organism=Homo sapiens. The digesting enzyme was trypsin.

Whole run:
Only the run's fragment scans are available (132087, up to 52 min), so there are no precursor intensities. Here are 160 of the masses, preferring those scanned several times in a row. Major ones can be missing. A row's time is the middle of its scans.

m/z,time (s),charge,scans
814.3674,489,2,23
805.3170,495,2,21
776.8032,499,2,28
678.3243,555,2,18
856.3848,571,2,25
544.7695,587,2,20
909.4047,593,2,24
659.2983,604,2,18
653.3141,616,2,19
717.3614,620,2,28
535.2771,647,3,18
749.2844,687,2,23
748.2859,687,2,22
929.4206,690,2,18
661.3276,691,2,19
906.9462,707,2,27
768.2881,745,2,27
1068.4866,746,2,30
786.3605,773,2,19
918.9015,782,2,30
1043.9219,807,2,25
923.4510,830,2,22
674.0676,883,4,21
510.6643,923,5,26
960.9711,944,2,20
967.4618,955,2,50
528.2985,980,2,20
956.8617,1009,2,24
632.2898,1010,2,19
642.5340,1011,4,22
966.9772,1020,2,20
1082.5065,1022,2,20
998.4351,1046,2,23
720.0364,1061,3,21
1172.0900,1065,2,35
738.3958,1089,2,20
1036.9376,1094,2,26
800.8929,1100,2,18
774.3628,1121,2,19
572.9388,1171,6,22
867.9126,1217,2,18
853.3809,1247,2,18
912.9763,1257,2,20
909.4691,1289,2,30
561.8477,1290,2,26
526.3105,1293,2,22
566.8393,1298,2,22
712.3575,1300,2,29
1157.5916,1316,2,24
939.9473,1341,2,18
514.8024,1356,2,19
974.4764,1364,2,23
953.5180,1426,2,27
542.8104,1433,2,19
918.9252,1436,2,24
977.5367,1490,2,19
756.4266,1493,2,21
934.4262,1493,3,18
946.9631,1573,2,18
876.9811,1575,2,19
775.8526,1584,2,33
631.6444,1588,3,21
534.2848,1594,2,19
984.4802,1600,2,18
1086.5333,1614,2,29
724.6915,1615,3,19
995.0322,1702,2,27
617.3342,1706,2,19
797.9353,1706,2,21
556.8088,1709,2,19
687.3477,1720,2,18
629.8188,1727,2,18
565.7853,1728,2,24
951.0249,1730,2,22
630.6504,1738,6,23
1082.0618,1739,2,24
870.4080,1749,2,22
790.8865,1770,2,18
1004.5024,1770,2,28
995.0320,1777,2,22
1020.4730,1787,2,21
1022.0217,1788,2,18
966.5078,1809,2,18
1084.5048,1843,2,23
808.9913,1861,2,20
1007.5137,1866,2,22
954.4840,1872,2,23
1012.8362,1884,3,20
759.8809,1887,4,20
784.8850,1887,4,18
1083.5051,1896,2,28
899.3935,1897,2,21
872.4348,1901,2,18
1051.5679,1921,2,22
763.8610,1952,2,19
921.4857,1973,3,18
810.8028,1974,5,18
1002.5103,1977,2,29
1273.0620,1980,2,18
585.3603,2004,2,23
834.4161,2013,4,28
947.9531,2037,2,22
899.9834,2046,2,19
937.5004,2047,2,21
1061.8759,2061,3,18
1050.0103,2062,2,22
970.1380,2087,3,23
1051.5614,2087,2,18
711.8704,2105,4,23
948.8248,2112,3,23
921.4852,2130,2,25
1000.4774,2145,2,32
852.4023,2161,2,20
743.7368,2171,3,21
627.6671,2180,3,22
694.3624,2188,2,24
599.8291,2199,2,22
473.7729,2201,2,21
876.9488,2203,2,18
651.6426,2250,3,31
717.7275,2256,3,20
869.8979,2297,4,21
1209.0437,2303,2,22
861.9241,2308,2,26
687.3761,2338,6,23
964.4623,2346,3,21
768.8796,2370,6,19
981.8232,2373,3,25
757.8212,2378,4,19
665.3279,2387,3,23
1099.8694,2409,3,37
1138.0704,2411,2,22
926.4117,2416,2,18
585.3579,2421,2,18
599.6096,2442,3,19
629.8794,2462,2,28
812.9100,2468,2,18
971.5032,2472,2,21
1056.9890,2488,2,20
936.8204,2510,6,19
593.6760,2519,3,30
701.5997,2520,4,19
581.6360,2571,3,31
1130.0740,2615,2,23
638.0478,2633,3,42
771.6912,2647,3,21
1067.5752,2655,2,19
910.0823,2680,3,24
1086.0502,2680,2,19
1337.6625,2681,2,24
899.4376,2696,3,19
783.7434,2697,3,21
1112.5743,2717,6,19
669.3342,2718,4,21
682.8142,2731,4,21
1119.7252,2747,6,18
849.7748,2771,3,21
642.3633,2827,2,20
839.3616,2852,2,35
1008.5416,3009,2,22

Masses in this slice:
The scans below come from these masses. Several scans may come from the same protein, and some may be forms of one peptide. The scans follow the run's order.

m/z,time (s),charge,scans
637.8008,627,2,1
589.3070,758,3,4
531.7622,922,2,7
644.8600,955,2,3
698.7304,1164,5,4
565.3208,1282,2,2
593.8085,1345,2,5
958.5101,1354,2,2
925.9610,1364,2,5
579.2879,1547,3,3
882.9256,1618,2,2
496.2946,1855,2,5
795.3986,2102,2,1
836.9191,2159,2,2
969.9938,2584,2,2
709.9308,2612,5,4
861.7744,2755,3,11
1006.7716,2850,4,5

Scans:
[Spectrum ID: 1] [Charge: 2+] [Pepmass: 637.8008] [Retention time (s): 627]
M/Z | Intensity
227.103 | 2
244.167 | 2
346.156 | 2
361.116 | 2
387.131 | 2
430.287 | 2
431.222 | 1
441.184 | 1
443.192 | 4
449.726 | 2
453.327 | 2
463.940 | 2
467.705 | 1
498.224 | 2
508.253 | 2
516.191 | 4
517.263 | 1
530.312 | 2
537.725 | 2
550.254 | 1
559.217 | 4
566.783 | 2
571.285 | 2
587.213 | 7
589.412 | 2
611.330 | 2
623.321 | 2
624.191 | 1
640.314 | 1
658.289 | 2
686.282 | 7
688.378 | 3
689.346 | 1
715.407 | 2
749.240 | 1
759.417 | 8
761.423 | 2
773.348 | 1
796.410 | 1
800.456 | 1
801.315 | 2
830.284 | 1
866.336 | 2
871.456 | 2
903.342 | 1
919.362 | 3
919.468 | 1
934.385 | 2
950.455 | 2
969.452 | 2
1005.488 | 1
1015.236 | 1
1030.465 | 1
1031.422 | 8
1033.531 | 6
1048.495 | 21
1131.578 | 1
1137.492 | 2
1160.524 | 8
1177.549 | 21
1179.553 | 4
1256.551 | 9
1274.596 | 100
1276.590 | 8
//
Peptide: PEC[Carbamidomethyl]EAVC[Carbamidomethyl]GKPK
Probability correct: 99%
Annotation:
b2	227.103
y2	244.167
int C[Carbamidomethyl]GK	346.156
int C[Carbamidomethyl]EA	361.116
b3	387.131
a5	559.217
b5	587.213
a6	658.289
b6	686.282
y6	688.378
y7	759.417
b8	903.342
y9-H2O	1030.465
b9	1031.422
y9	1048.495
y10-NH3	1160.524
y10	1177.549
precursor	1274.596

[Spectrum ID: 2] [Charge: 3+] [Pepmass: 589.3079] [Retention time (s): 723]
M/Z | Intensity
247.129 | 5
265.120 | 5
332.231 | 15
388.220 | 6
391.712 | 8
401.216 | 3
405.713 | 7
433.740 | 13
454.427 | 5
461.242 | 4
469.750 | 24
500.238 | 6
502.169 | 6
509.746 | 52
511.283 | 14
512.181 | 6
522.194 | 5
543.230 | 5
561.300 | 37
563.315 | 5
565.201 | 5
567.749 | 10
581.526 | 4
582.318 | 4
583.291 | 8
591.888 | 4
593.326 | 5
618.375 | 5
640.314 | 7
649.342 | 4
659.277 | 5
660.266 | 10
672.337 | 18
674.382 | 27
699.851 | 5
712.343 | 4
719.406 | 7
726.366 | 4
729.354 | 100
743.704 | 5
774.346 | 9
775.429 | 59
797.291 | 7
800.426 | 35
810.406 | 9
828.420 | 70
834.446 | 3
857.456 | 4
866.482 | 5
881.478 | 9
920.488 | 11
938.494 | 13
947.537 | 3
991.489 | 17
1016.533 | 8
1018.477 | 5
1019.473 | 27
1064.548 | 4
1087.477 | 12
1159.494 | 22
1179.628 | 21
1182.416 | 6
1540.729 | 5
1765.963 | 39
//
Peptide: LRTEGDGVYTLNDK[Carbamidomethyl]K
Probability correct: 70%
Annotation:
int YT	265.120
y2	332.231
y6++	388.220
b8-H2O++	405.713
y7-NH3++	461.242
y7++	469.750
y4	561.300
b6	672.337
y5	674.382
b7	729.354
y6	775.429
a8	800.426
b14++	810.406
b8	828.420
y7-H2O	920.488
y7	938.494
b9	991.489

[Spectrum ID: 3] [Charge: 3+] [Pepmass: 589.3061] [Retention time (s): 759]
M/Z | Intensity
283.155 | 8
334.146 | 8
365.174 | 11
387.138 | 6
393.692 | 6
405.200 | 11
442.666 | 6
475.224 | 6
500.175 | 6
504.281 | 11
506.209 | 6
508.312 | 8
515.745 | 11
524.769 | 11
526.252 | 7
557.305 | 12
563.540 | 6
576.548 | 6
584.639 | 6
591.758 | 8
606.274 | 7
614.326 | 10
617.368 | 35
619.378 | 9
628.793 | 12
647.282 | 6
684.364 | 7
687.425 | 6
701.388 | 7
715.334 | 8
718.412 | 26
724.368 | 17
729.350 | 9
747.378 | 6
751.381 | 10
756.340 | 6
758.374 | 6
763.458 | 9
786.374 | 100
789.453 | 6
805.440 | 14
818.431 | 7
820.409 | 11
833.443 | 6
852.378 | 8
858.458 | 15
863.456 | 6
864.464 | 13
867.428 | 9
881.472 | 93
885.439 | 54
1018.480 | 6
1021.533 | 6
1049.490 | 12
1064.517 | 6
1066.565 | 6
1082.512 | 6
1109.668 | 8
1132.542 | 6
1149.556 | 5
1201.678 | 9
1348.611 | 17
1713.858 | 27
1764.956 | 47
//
Peptide: [Carbamidomethyl]-LRTEGDGVYTLNDKK
Probability correct: 50%
Other contenders: LRTE[Carbamidomethyl]GDGVYTLNDKK, probability 20%
The fragments leave the site open.
Annotation, taking the likeliest candidate:
b6++	365.174
b7++	393.692
y4	504.281
b9-H2O++	515.745
b4	557.305
b5	614.326
y5	617.368
y6-NH3	701.388
y6	718.412
b6	729.350
b7	786.374
y7-H2O	863.456
b8-H2O	867.428
y7	881.472
b8	885.439
b10-NH3	1132.542
b10	1149.556

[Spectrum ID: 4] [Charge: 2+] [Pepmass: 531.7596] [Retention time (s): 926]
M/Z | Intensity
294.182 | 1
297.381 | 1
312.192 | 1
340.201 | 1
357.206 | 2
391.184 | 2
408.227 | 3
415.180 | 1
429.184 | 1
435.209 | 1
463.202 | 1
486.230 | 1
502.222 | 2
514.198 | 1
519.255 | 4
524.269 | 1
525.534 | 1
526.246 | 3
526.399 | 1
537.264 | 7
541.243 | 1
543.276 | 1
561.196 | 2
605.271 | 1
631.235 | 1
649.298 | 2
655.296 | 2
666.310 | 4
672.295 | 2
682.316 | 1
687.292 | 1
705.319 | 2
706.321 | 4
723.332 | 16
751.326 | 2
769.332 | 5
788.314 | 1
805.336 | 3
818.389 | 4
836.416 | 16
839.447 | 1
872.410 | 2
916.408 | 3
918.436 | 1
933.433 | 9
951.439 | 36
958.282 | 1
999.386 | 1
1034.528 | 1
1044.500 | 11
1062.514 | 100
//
Peptide: DIEAPENFK
Probability correct: 30%
Annotation:
y2	294.182
y3	408.227
y4-H2O	519.255
b5	526.246
y4	537.264
b6	655.296
b7-H2O	751.326
b7	769.332
b8	916.408
precursor	1062.514

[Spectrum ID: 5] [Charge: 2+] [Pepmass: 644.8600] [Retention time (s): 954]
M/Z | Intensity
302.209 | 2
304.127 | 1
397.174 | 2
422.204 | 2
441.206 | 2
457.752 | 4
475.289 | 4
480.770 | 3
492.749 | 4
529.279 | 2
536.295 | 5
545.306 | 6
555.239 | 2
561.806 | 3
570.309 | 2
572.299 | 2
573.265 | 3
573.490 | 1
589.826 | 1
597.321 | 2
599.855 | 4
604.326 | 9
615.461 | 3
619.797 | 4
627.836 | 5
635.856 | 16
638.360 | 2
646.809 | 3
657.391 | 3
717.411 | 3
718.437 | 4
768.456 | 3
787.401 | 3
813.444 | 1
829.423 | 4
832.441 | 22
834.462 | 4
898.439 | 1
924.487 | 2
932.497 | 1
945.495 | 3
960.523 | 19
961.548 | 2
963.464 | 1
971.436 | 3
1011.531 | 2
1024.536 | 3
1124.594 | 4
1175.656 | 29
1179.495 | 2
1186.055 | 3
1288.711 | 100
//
Peptide: ISQKDIEQSIK
Probability correct: 99%
Annotation:
y4	475.289
y8++	480.770
y9-NH3++	536.295
b5	572.299
y5	604.326
precursor-H2O++	635.856
y6	717.411
y7	832.441
b8-H2O	924.487
y8	960.523
b10-H2O	1124.594
precursor	1288.711

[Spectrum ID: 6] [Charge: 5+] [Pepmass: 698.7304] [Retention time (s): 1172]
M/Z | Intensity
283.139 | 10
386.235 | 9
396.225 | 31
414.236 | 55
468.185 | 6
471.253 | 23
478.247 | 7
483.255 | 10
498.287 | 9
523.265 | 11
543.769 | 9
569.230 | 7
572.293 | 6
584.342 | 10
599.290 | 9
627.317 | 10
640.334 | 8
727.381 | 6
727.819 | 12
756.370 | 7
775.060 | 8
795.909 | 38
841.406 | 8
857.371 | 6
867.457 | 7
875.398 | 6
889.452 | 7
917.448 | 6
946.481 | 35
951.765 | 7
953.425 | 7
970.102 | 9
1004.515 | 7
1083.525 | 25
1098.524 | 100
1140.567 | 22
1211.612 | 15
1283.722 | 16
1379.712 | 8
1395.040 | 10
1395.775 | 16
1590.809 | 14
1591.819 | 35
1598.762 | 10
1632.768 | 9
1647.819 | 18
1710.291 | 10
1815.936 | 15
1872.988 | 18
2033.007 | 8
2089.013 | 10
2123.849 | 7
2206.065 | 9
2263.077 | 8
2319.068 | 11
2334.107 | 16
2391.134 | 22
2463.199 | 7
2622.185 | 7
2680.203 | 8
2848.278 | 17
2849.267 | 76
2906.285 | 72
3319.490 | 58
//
Peptide: AVGDKLPE[Carbamidomethyl]C[Carbamidomethyl]EADDGC[Carbamidomethyl]PKPPEIAHGYVEHSVR
Probability correct: 25%
Annotation:
int GDKL	414.236
b5	471.253
y4	498.287
b6	584.342
y5	627.317
y14++	795.909
b8	867.457
y7	889.452
y8	946.481
y9	1083.525
y14	1590.809
y16	1815.936
y18	2033.007
y20	2263.077
b21-NH3	2319.068
y21	2334.107
y25	2906.285
y29	3319.490

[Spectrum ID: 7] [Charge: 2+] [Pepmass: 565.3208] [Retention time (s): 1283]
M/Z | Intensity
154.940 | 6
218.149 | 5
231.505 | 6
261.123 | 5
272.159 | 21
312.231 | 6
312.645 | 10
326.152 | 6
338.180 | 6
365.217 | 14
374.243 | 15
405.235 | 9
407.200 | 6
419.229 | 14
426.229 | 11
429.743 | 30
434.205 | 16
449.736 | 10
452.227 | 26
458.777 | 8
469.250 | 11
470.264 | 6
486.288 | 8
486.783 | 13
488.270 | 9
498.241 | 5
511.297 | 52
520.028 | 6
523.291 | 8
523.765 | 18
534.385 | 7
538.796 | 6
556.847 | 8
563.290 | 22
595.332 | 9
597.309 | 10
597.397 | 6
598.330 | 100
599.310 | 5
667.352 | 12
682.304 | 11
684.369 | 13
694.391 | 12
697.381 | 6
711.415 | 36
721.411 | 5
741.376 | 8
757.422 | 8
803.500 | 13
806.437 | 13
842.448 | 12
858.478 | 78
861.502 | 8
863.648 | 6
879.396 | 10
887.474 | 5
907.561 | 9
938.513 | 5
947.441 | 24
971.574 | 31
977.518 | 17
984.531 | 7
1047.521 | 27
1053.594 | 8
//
Peptide: SALFLSHNLK
Probability correct: 99%
Annotation:
b3	272.159
int LSH	338.180
y3	374.243
b4	419.229
y7++	429.743
int LSHN	452.227
y8++	486.288
y4	511.297
y5	598.330
y6-NH3	694.391
y6	711.415
y7	858.478
y8	971.574

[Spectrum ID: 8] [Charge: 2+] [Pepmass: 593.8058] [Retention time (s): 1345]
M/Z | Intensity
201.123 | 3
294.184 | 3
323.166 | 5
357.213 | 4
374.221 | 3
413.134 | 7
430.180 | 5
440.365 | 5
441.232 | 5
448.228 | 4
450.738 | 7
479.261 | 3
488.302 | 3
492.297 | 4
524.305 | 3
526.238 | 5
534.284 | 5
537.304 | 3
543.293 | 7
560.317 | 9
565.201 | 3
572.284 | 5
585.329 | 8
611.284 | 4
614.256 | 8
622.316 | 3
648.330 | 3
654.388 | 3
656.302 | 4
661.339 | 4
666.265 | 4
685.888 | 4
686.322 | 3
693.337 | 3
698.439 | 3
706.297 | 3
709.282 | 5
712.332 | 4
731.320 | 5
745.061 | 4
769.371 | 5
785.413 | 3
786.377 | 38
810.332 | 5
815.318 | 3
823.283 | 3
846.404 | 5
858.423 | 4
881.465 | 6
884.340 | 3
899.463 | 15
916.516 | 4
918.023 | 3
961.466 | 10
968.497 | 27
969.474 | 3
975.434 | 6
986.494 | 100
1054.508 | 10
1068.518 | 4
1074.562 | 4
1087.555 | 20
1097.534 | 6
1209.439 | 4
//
Peptide: VTSIQDWVQ[Ammonia-loss]K
Probability correct: 45%
Other contenders: VTSIQ[Ammonia-loss]DWVQK, probability 25%
The fragments leave the site open.
Annotation, taking the likeliest candidate:
b2	201.123
y3	357.213
y7-H2O++	441.232
y4	543.293
y6	786.377
y7	899.463
y8-NH3	969.474
y8	986.494

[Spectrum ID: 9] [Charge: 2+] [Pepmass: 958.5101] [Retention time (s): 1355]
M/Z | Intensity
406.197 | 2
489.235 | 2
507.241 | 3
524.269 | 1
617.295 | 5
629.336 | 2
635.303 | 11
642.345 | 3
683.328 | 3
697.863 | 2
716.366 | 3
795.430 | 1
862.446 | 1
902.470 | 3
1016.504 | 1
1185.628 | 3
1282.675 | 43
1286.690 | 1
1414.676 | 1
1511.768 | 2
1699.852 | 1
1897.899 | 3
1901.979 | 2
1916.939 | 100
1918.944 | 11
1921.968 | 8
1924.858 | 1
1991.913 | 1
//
Peptide: unidentified

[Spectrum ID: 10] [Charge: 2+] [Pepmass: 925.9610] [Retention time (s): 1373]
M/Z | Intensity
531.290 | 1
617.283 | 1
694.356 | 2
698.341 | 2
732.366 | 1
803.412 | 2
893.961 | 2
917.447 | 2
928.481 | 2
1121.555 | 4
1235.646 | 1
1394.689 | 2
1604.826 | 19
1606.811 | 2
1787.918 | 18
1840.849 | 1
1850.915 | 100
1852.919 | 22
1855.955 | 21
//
Peptide: VM[Oxidation]PIC[Carbamidomethyl]LPSKDYAEVGR
Probability correct: 90%
Annotation:
y5	531.290
b5	617.283
y6	694.356
precursor-CH4SO++	893.961
precursor-NH3++	917.447
y10	1121.555
y12	1394.689
y14	1604.826
precursor	1850.915

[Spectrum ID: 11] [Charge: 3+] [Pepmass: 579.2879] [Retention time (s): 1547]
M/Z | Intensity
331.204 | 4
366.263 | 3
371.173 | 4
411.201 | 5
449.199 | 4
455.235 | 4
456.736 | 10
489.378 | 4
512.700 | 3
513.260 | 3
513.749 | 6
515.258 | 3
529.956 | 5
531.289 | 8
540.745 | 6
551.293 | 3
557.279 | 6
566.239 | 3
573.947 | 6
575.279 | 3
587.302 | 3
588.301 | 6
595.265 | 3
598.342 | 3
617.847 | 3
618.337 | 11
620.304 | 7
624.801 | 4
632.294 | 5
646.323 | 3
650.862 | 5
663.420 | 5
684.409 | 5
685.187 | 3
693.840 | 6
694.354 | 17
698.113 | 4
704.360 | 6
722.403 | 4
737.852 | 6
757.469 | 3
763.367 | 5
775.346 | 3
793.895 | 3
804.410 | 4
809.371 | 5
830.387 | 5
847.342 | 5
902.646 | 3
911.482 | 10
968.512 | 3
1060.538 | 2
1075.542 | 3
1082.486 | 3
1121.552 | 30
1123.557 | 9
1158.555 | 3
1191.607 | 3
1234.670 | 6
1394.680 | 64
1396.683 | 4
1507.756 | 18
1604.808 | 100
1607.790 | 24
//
Relative to scan 10, this peptide measures about 115.07 Da lighter. Shared peaks include scan 10's y5, y6, y10, y12 and y14.
Peptide: MPIC[Carbamidomethyl]LPSKDYAEVGR
Probability correct: 99%
Annotation:
y3	331.204
int PIC[Carbamidomethyl]	371.173
b8-H2O++	455.235
y5	531.289
y6	694.354
y14-H2O++	793.895
y7	809.371
y10	1121.552
y12	1394.680
y13	1507.756
y14	1604.808

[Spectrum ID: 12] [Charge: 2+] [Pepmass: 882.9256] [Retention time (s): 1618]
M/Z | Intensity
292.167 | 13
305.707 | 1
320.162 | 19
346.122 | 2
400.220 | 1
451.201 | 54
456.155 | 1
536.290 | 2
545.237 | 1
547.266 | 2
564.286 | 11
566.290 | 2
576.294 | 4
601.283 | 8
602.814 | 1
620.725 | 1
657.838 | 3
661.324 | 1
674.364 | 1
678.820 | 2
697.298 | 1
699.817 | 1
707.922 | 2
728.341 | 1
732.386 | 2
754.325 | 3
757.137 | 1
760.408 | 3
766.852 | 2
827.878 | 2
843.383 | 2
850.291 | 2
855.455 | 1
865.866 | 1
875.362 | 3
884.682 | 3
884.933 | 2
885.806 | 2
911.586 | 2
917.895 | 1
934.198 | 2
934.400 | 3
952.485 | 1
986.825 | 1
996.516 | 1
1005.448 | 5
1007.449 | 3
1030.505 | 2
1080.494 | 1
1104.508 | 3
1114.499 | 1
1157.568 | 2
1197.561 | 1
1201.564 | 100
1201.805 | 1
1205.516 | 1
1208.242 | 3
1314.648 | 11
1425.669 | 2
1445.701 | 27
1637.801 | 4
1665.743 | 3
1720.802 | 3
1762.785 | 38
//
Peptide: [Carbamidomethyl]-YVMLPVADQDQC[Carbamidomethyl]IR
Probability correct: 70%
Annotation:
a2	292.167
b2	320.162
b3	451.201
a4	536.290
b4	564.286
y4	576.294
y10++	601.283
y11++	657.838
b6	760.408
y7	934.400
y8	1005.448
y9	1104.508
y10	1201.564
y11	1314.648
y12	1445.701

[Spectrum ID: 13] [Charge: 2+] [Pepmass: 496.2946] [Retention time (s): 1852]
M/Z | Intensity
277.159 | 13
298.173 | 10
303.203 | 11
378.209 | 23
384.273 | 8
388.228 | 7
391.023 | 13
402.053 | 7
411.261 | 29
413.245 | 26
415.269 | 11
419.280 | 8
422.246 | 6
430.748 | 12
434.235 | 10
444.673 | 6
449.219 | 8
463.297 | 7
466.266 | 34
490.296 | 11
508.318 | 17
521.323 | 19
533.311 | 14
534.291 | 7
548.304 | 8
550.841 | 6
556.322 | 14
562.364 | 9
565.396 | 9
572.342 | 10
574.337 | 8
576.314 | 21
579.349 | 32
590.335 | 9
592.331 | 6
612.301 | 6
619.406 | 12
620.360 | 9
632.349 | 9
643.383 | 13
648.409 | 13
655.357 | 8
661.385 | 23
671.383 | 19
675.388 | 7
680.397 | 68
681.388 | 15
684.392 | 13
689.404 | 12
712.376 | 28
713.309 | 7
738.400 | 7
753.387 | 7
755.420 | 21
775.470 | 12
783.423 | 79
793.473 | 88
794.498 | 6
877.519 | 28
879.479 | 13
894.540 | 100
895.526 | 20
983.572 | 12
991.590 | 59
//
Peptide: PTLTLYVGK
Probability correct: 99%
Annotation:
y3	303.203
b4	413.245
y4	466.266
b5-H2O	508.318
y5	579.349
b6-H2O	671.383
y6	680.397
y7-H2O	775.470
y7	793.473
y8	894.540

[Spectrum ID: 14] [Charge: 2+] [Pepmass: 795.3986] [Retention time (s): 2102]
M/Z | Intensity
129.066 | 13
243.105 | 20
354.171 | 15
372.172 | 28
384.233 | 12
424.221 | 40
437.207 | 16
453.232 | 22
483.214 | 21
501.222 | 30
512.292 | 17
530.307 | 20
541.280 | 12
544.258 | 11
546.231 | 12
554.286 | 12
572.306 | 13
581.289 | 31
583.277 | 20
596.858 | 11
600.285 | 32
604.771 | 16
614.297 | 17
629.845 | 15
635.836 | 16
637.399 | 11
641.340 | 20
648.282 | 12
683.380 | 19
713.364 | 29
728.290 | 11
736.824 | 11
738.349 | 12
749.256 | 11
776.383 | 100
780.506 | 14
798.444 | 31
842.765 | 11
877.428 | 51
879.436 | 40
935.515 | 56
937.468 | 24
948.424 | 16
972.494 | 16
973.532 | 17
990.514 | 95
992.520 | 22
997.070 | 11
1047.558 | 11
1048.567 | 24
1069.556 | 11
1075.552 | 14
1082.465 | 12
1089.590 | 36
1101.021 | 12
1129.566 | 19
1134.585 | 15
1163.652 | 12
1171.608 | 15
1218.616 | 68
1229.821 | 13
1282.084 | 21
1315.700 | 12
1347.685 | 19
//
Peptide: EIEEVLTPEMLMR
Probability correct: 99%
Annotation:
b3-H2O	354.171
b3	372.172
b4-H2O	483.214
b4	501.222
b5	600.285
b6	713.364
y6	776.383
y7	877.428
y8-H2O	972.494
y8	990.514
y9	1089.590
y10	1218.616
y11	1347.685

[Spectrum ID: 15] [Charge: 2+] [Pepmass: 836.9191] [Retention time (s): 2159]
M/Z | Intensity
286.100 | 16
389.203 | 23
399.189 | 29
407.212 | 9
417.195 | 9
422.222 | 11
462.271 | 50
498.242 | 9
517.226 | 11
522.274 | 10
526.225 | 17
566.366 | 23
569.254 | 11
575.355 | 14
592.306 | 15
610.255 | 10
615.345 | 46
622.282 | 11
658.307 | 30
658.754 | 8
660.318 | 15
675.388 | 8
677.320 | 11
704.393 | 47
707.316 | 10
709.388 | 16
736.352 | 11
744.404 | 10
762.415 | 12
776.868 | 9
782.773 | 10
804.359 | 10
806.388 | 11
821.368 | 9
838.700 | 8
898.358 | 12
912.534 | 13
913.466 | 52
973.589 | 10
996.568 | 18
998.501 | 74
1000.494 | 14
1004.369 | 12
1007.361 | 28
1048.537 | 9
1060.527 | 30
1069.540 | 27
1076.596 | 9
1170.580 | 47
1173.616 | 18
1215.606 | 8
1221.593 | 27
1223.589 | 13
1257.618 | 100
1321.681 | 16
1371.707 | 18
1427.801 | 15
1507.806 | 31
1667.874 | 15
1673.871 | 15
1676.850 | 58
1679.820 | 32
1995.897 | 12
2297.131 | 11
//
Peptide: NTSISTAYMELSSLR
Probability correct: 90%
Annotation:
b3-NH3	286.100
int TSIS	389.203
b4-NH3	399.189
y4	462.271
y5	575.355
b7-NH3	658.307
y6	704.393
b8-NH3	821.368
y8	998.501
y9	1069.540
y10	1170.580
y11	1257.618

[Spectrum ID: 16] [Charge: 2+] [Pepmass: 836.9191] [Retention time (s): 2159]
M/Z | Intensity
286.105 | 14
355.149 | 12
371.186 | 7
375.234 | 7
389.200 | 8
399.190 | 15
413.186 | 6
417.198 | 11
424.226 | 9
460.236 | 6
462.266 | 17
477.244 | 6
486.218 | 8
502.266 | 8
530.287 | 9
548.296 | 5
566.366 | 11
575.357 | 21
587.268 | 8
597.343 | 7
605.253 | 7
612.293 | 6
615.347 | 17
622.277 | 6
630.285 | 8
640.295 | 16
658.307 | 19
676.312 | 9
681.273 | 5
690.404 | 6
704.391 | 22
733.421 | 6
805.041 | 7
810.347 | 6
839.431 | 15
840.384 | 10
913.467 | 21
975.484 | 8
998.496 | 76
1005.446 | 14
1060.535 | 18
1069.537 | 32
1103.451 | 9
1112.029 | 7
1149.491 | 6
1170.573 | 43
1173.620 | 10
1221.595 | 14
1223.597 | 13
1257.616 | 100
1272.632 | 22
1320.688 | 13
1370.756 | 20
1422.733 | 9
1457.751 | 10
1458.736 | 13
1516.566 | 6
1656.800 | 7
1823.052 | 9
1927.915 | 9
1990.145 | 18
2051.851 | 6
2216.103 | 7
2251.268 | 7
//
The same precursor as scan 15 and at about the same time. Shared peaks include scan 15's y4, y5, y6, y8, y9, y10 and y11.
Peptide: NTSISTAYMELSSLR
Probability correct: 90%
Annotation:
b3-NH3	286.105
y3	375.234
int TSIS	389.200
b4-NH3	399.190
int ELSS	417.198
y4	462.266
b5-NH3	486.218
y5	575.357
b6-NH3	587.268
b7-NH3	658.307
y6	704.391
y8	998.496
y9	1069.537
y10	1170.573
y11	1257.616
y13	1457.751

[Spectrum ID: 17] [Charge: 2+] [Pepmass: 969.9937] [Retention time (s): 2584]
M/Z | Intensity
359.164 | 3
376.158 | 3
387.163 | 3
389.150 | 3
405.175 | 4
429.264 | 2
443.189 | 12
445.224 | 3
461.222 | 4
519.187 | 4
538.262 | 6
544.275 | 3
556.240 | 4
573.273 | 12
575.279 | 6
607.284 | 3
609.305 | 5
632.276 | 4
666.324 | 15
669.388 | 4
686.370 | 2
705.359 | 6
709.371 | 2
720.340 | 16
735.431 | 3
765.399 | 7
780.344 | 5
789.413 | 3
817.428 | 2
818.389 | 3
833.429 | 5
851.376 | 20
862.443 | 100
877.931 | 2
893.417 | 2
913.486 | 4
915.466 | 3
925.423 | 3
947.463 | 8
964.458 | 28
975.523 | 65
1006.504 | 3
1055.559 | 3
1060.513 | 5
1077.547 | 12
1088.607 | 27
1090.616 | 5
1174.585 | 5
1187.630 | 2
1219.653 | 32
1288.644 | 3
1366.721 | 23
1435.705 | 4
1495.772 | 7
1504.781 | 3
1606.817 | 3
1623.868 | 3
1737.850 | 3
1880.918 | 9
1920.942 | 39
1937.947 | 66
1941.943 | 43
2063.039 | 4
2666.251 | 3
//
Peptide: LAMQEFMILPVGAESFR
Probability correct: 99%
Annotation:
int MQE	389.150
int QEF	405.175
y4	538.262
b5-NH3	556.240
b5	573.273
y5	609.305
y6	666.324
b6	720.340
y7	765.399
b7	851.376
y8	862.443
y15++	877.931
b8	964.458
y9	975.523
b9-NH3	1060.513
b9	1077.547
y10	1088.607
b10	1174.585
y11	1219.653
y12	1366.721
y13	1495.772
y14-NH3	1606.817
y15-NH3	1737.850

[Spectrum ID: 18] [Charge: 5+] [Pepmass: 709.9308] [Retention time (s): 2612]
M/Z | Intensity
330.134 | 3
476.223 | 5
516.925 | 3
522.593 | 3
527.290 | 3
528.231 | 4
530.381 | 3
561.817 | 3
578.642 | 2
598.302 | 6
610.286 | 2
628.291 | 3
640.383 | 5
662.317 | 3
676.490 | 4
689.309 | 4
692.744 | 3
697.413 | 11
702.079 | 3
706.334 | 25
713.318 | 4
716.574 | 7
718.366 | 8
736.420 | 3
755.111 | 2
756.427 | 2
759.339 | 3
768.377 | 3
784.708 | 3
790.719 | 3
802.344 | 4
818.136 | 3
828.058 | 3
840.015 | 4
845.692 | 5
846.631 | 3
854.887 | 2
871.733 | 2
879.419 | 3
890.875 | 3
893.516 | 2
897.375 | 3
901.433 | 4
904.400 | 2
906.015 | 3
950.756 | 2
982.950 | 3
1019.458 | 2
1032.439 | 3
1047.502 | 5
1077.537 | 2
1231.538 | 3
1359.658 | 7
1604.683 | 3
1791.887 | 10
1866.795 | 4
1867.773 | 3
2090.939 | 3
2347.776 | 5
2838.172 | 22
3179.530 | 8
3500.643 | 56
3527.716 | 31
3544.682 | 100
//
Peptide: no reliable match

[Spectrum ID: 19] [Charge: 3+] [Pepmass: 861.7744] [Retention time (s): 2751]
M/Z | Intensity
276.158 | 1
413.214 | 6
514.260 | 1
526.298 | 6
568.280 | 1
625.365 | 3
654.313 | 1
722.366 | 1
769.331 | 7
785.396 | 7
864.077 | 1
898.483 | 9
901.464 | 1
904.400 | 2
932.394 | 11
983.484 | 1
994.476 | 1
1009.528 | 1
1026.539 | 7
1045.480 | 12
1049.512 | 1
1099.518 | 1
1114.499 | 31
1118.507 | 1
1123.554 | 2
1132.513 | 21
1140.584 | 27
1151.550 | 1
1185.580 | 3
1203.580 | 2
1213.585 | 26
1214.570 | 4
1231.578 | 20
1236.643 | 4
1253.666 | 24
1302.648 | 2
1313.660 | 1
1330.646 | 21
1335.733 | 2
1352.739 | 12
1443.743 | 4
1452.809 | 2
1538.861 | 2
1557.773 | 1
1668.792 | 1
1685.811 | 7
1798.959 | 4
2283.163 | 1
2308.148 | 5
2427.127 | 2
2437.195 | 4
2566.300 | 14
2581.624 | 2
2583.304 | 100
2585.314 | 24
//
Peptide: not identified

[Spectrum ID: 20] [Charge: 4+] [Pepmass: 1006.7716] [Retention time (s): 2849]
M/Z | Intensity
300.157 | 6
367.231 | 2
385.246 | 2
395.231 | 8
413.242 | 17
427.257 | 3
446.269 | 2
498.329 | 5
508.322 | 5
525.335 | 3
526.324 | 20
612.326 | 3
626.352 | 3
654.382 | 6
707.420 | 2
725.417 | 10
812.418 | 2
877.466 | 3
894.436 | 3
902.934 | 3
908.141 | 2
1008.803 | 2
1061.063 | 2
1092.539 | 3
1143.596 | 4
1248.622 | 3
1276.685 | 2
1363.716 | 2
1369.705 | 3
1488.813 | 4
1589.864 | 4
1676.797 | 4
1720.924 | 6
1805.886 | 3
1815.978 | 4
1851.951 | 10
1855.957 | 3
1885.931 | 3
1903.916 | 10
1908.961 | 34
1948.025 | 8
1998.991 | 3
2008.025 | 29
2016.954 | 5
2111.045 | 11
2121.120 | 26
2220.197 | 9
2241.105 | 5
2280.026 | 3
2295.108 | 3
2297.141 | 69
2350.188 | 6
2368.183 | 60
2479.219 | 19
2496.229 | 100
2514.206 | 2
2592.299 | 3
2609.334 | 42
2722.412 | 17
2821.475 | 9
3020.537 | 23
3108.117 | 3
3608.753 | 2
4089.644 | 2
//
Peptide: DLIDDLKSELSGNFEQVIVGMMTPTVLYDVQELRR
Probability correct: 90%
Annotation:
int TPT	300.157
b16++	902.934
y18++	1061.063
y23++	1369.705
y12	1488.813
y13	1589.864
b15	1676.797
y14	1720.924
y15	1851.951
b17-H2O	1885.931
b17	1903.916
y16	1908.961
b18-H2O	1998.991
y17	2008.025
y18	2121.120
y19	2220.197

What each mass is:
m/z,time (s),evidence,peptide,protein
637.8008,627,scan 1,PEC[Carbamidomethyl]EAVC[Carbamidomethyl]GKPK,HP (or a close relative)
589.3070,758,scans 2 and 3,LRTEGDGVYTLNDK[Carbamidomethyl]K (uncertain),"HP (or a close relative), if the peptide is right"
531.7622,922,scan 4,DIEAPENFK (only a guess),"MROH2B, if the peptide is right"
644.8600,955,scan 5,ISQKDIEQSIK,ANXA4
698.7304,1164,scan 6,AVGDKLPE[Carbamidomethyl]C[Carbamidomethyl]EADDGC[Carbamidomethyl]PKPPEIAHGYVEHSVR (only a guess),"HP, if the peptide is right"
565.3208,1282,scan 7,SALFLSHNLK,SERPINA4
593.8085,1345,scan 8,VTSIQDWVQ[Ammonia-loss]K (only a guess),"HP, if the peptide is right"
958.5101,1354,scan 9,unassigned,-
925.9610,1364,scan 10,VM[Oxidation]PIC[Carbamidomethyl]LPSKDYAEVGR,HP
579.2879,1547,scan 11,MPIC[Carbamidomethyl]LPSKDYAEVGR,HP
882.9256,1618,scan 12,[Carbamidomethyl]-YVMLPVADQDQC[Carbamidomethyl]IR (uncertain),"HP, if the peptide is right"
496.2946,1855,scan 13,PTLTLYVGK,HP (or a close relative)
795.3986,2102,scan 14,EIEEVLTPEMLMR,SERPINA4
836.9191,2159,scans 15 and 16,NTSISTAYMELSSLR,IGHV1-8
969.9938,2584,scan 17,LAMQEFMILPVGAESFR,ENO2
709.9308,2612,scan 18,unassigned,-
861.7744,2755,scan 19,unassigned,-
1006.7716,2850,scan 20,DLIDDLKSELSGNFEQVIVGMMTPTVLYDVQELRR,ANXA4

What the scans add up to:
- Scans 1, 10, 11 and 13: 4 peptides of Haptoglobin (HP, P00738). These scans cover residues 143-153, 219-227 and 262-277 of its 406 residues. 2 of the peptides could also come from a close relative. Scans 2, 3, 6, 8 and 12 may belong here too.
- Scans 5 and 20: 2 peptides of Annexin A4 (ANXA4, P09525). These scans cover residues 63-97 and 215-225 of its 319 residues.
- Scans 7 and 14: 2 peptides of Kallistatin (SERPINA4, P29622). These scans cover residues 141-150 and 288-300 of its 427 residues.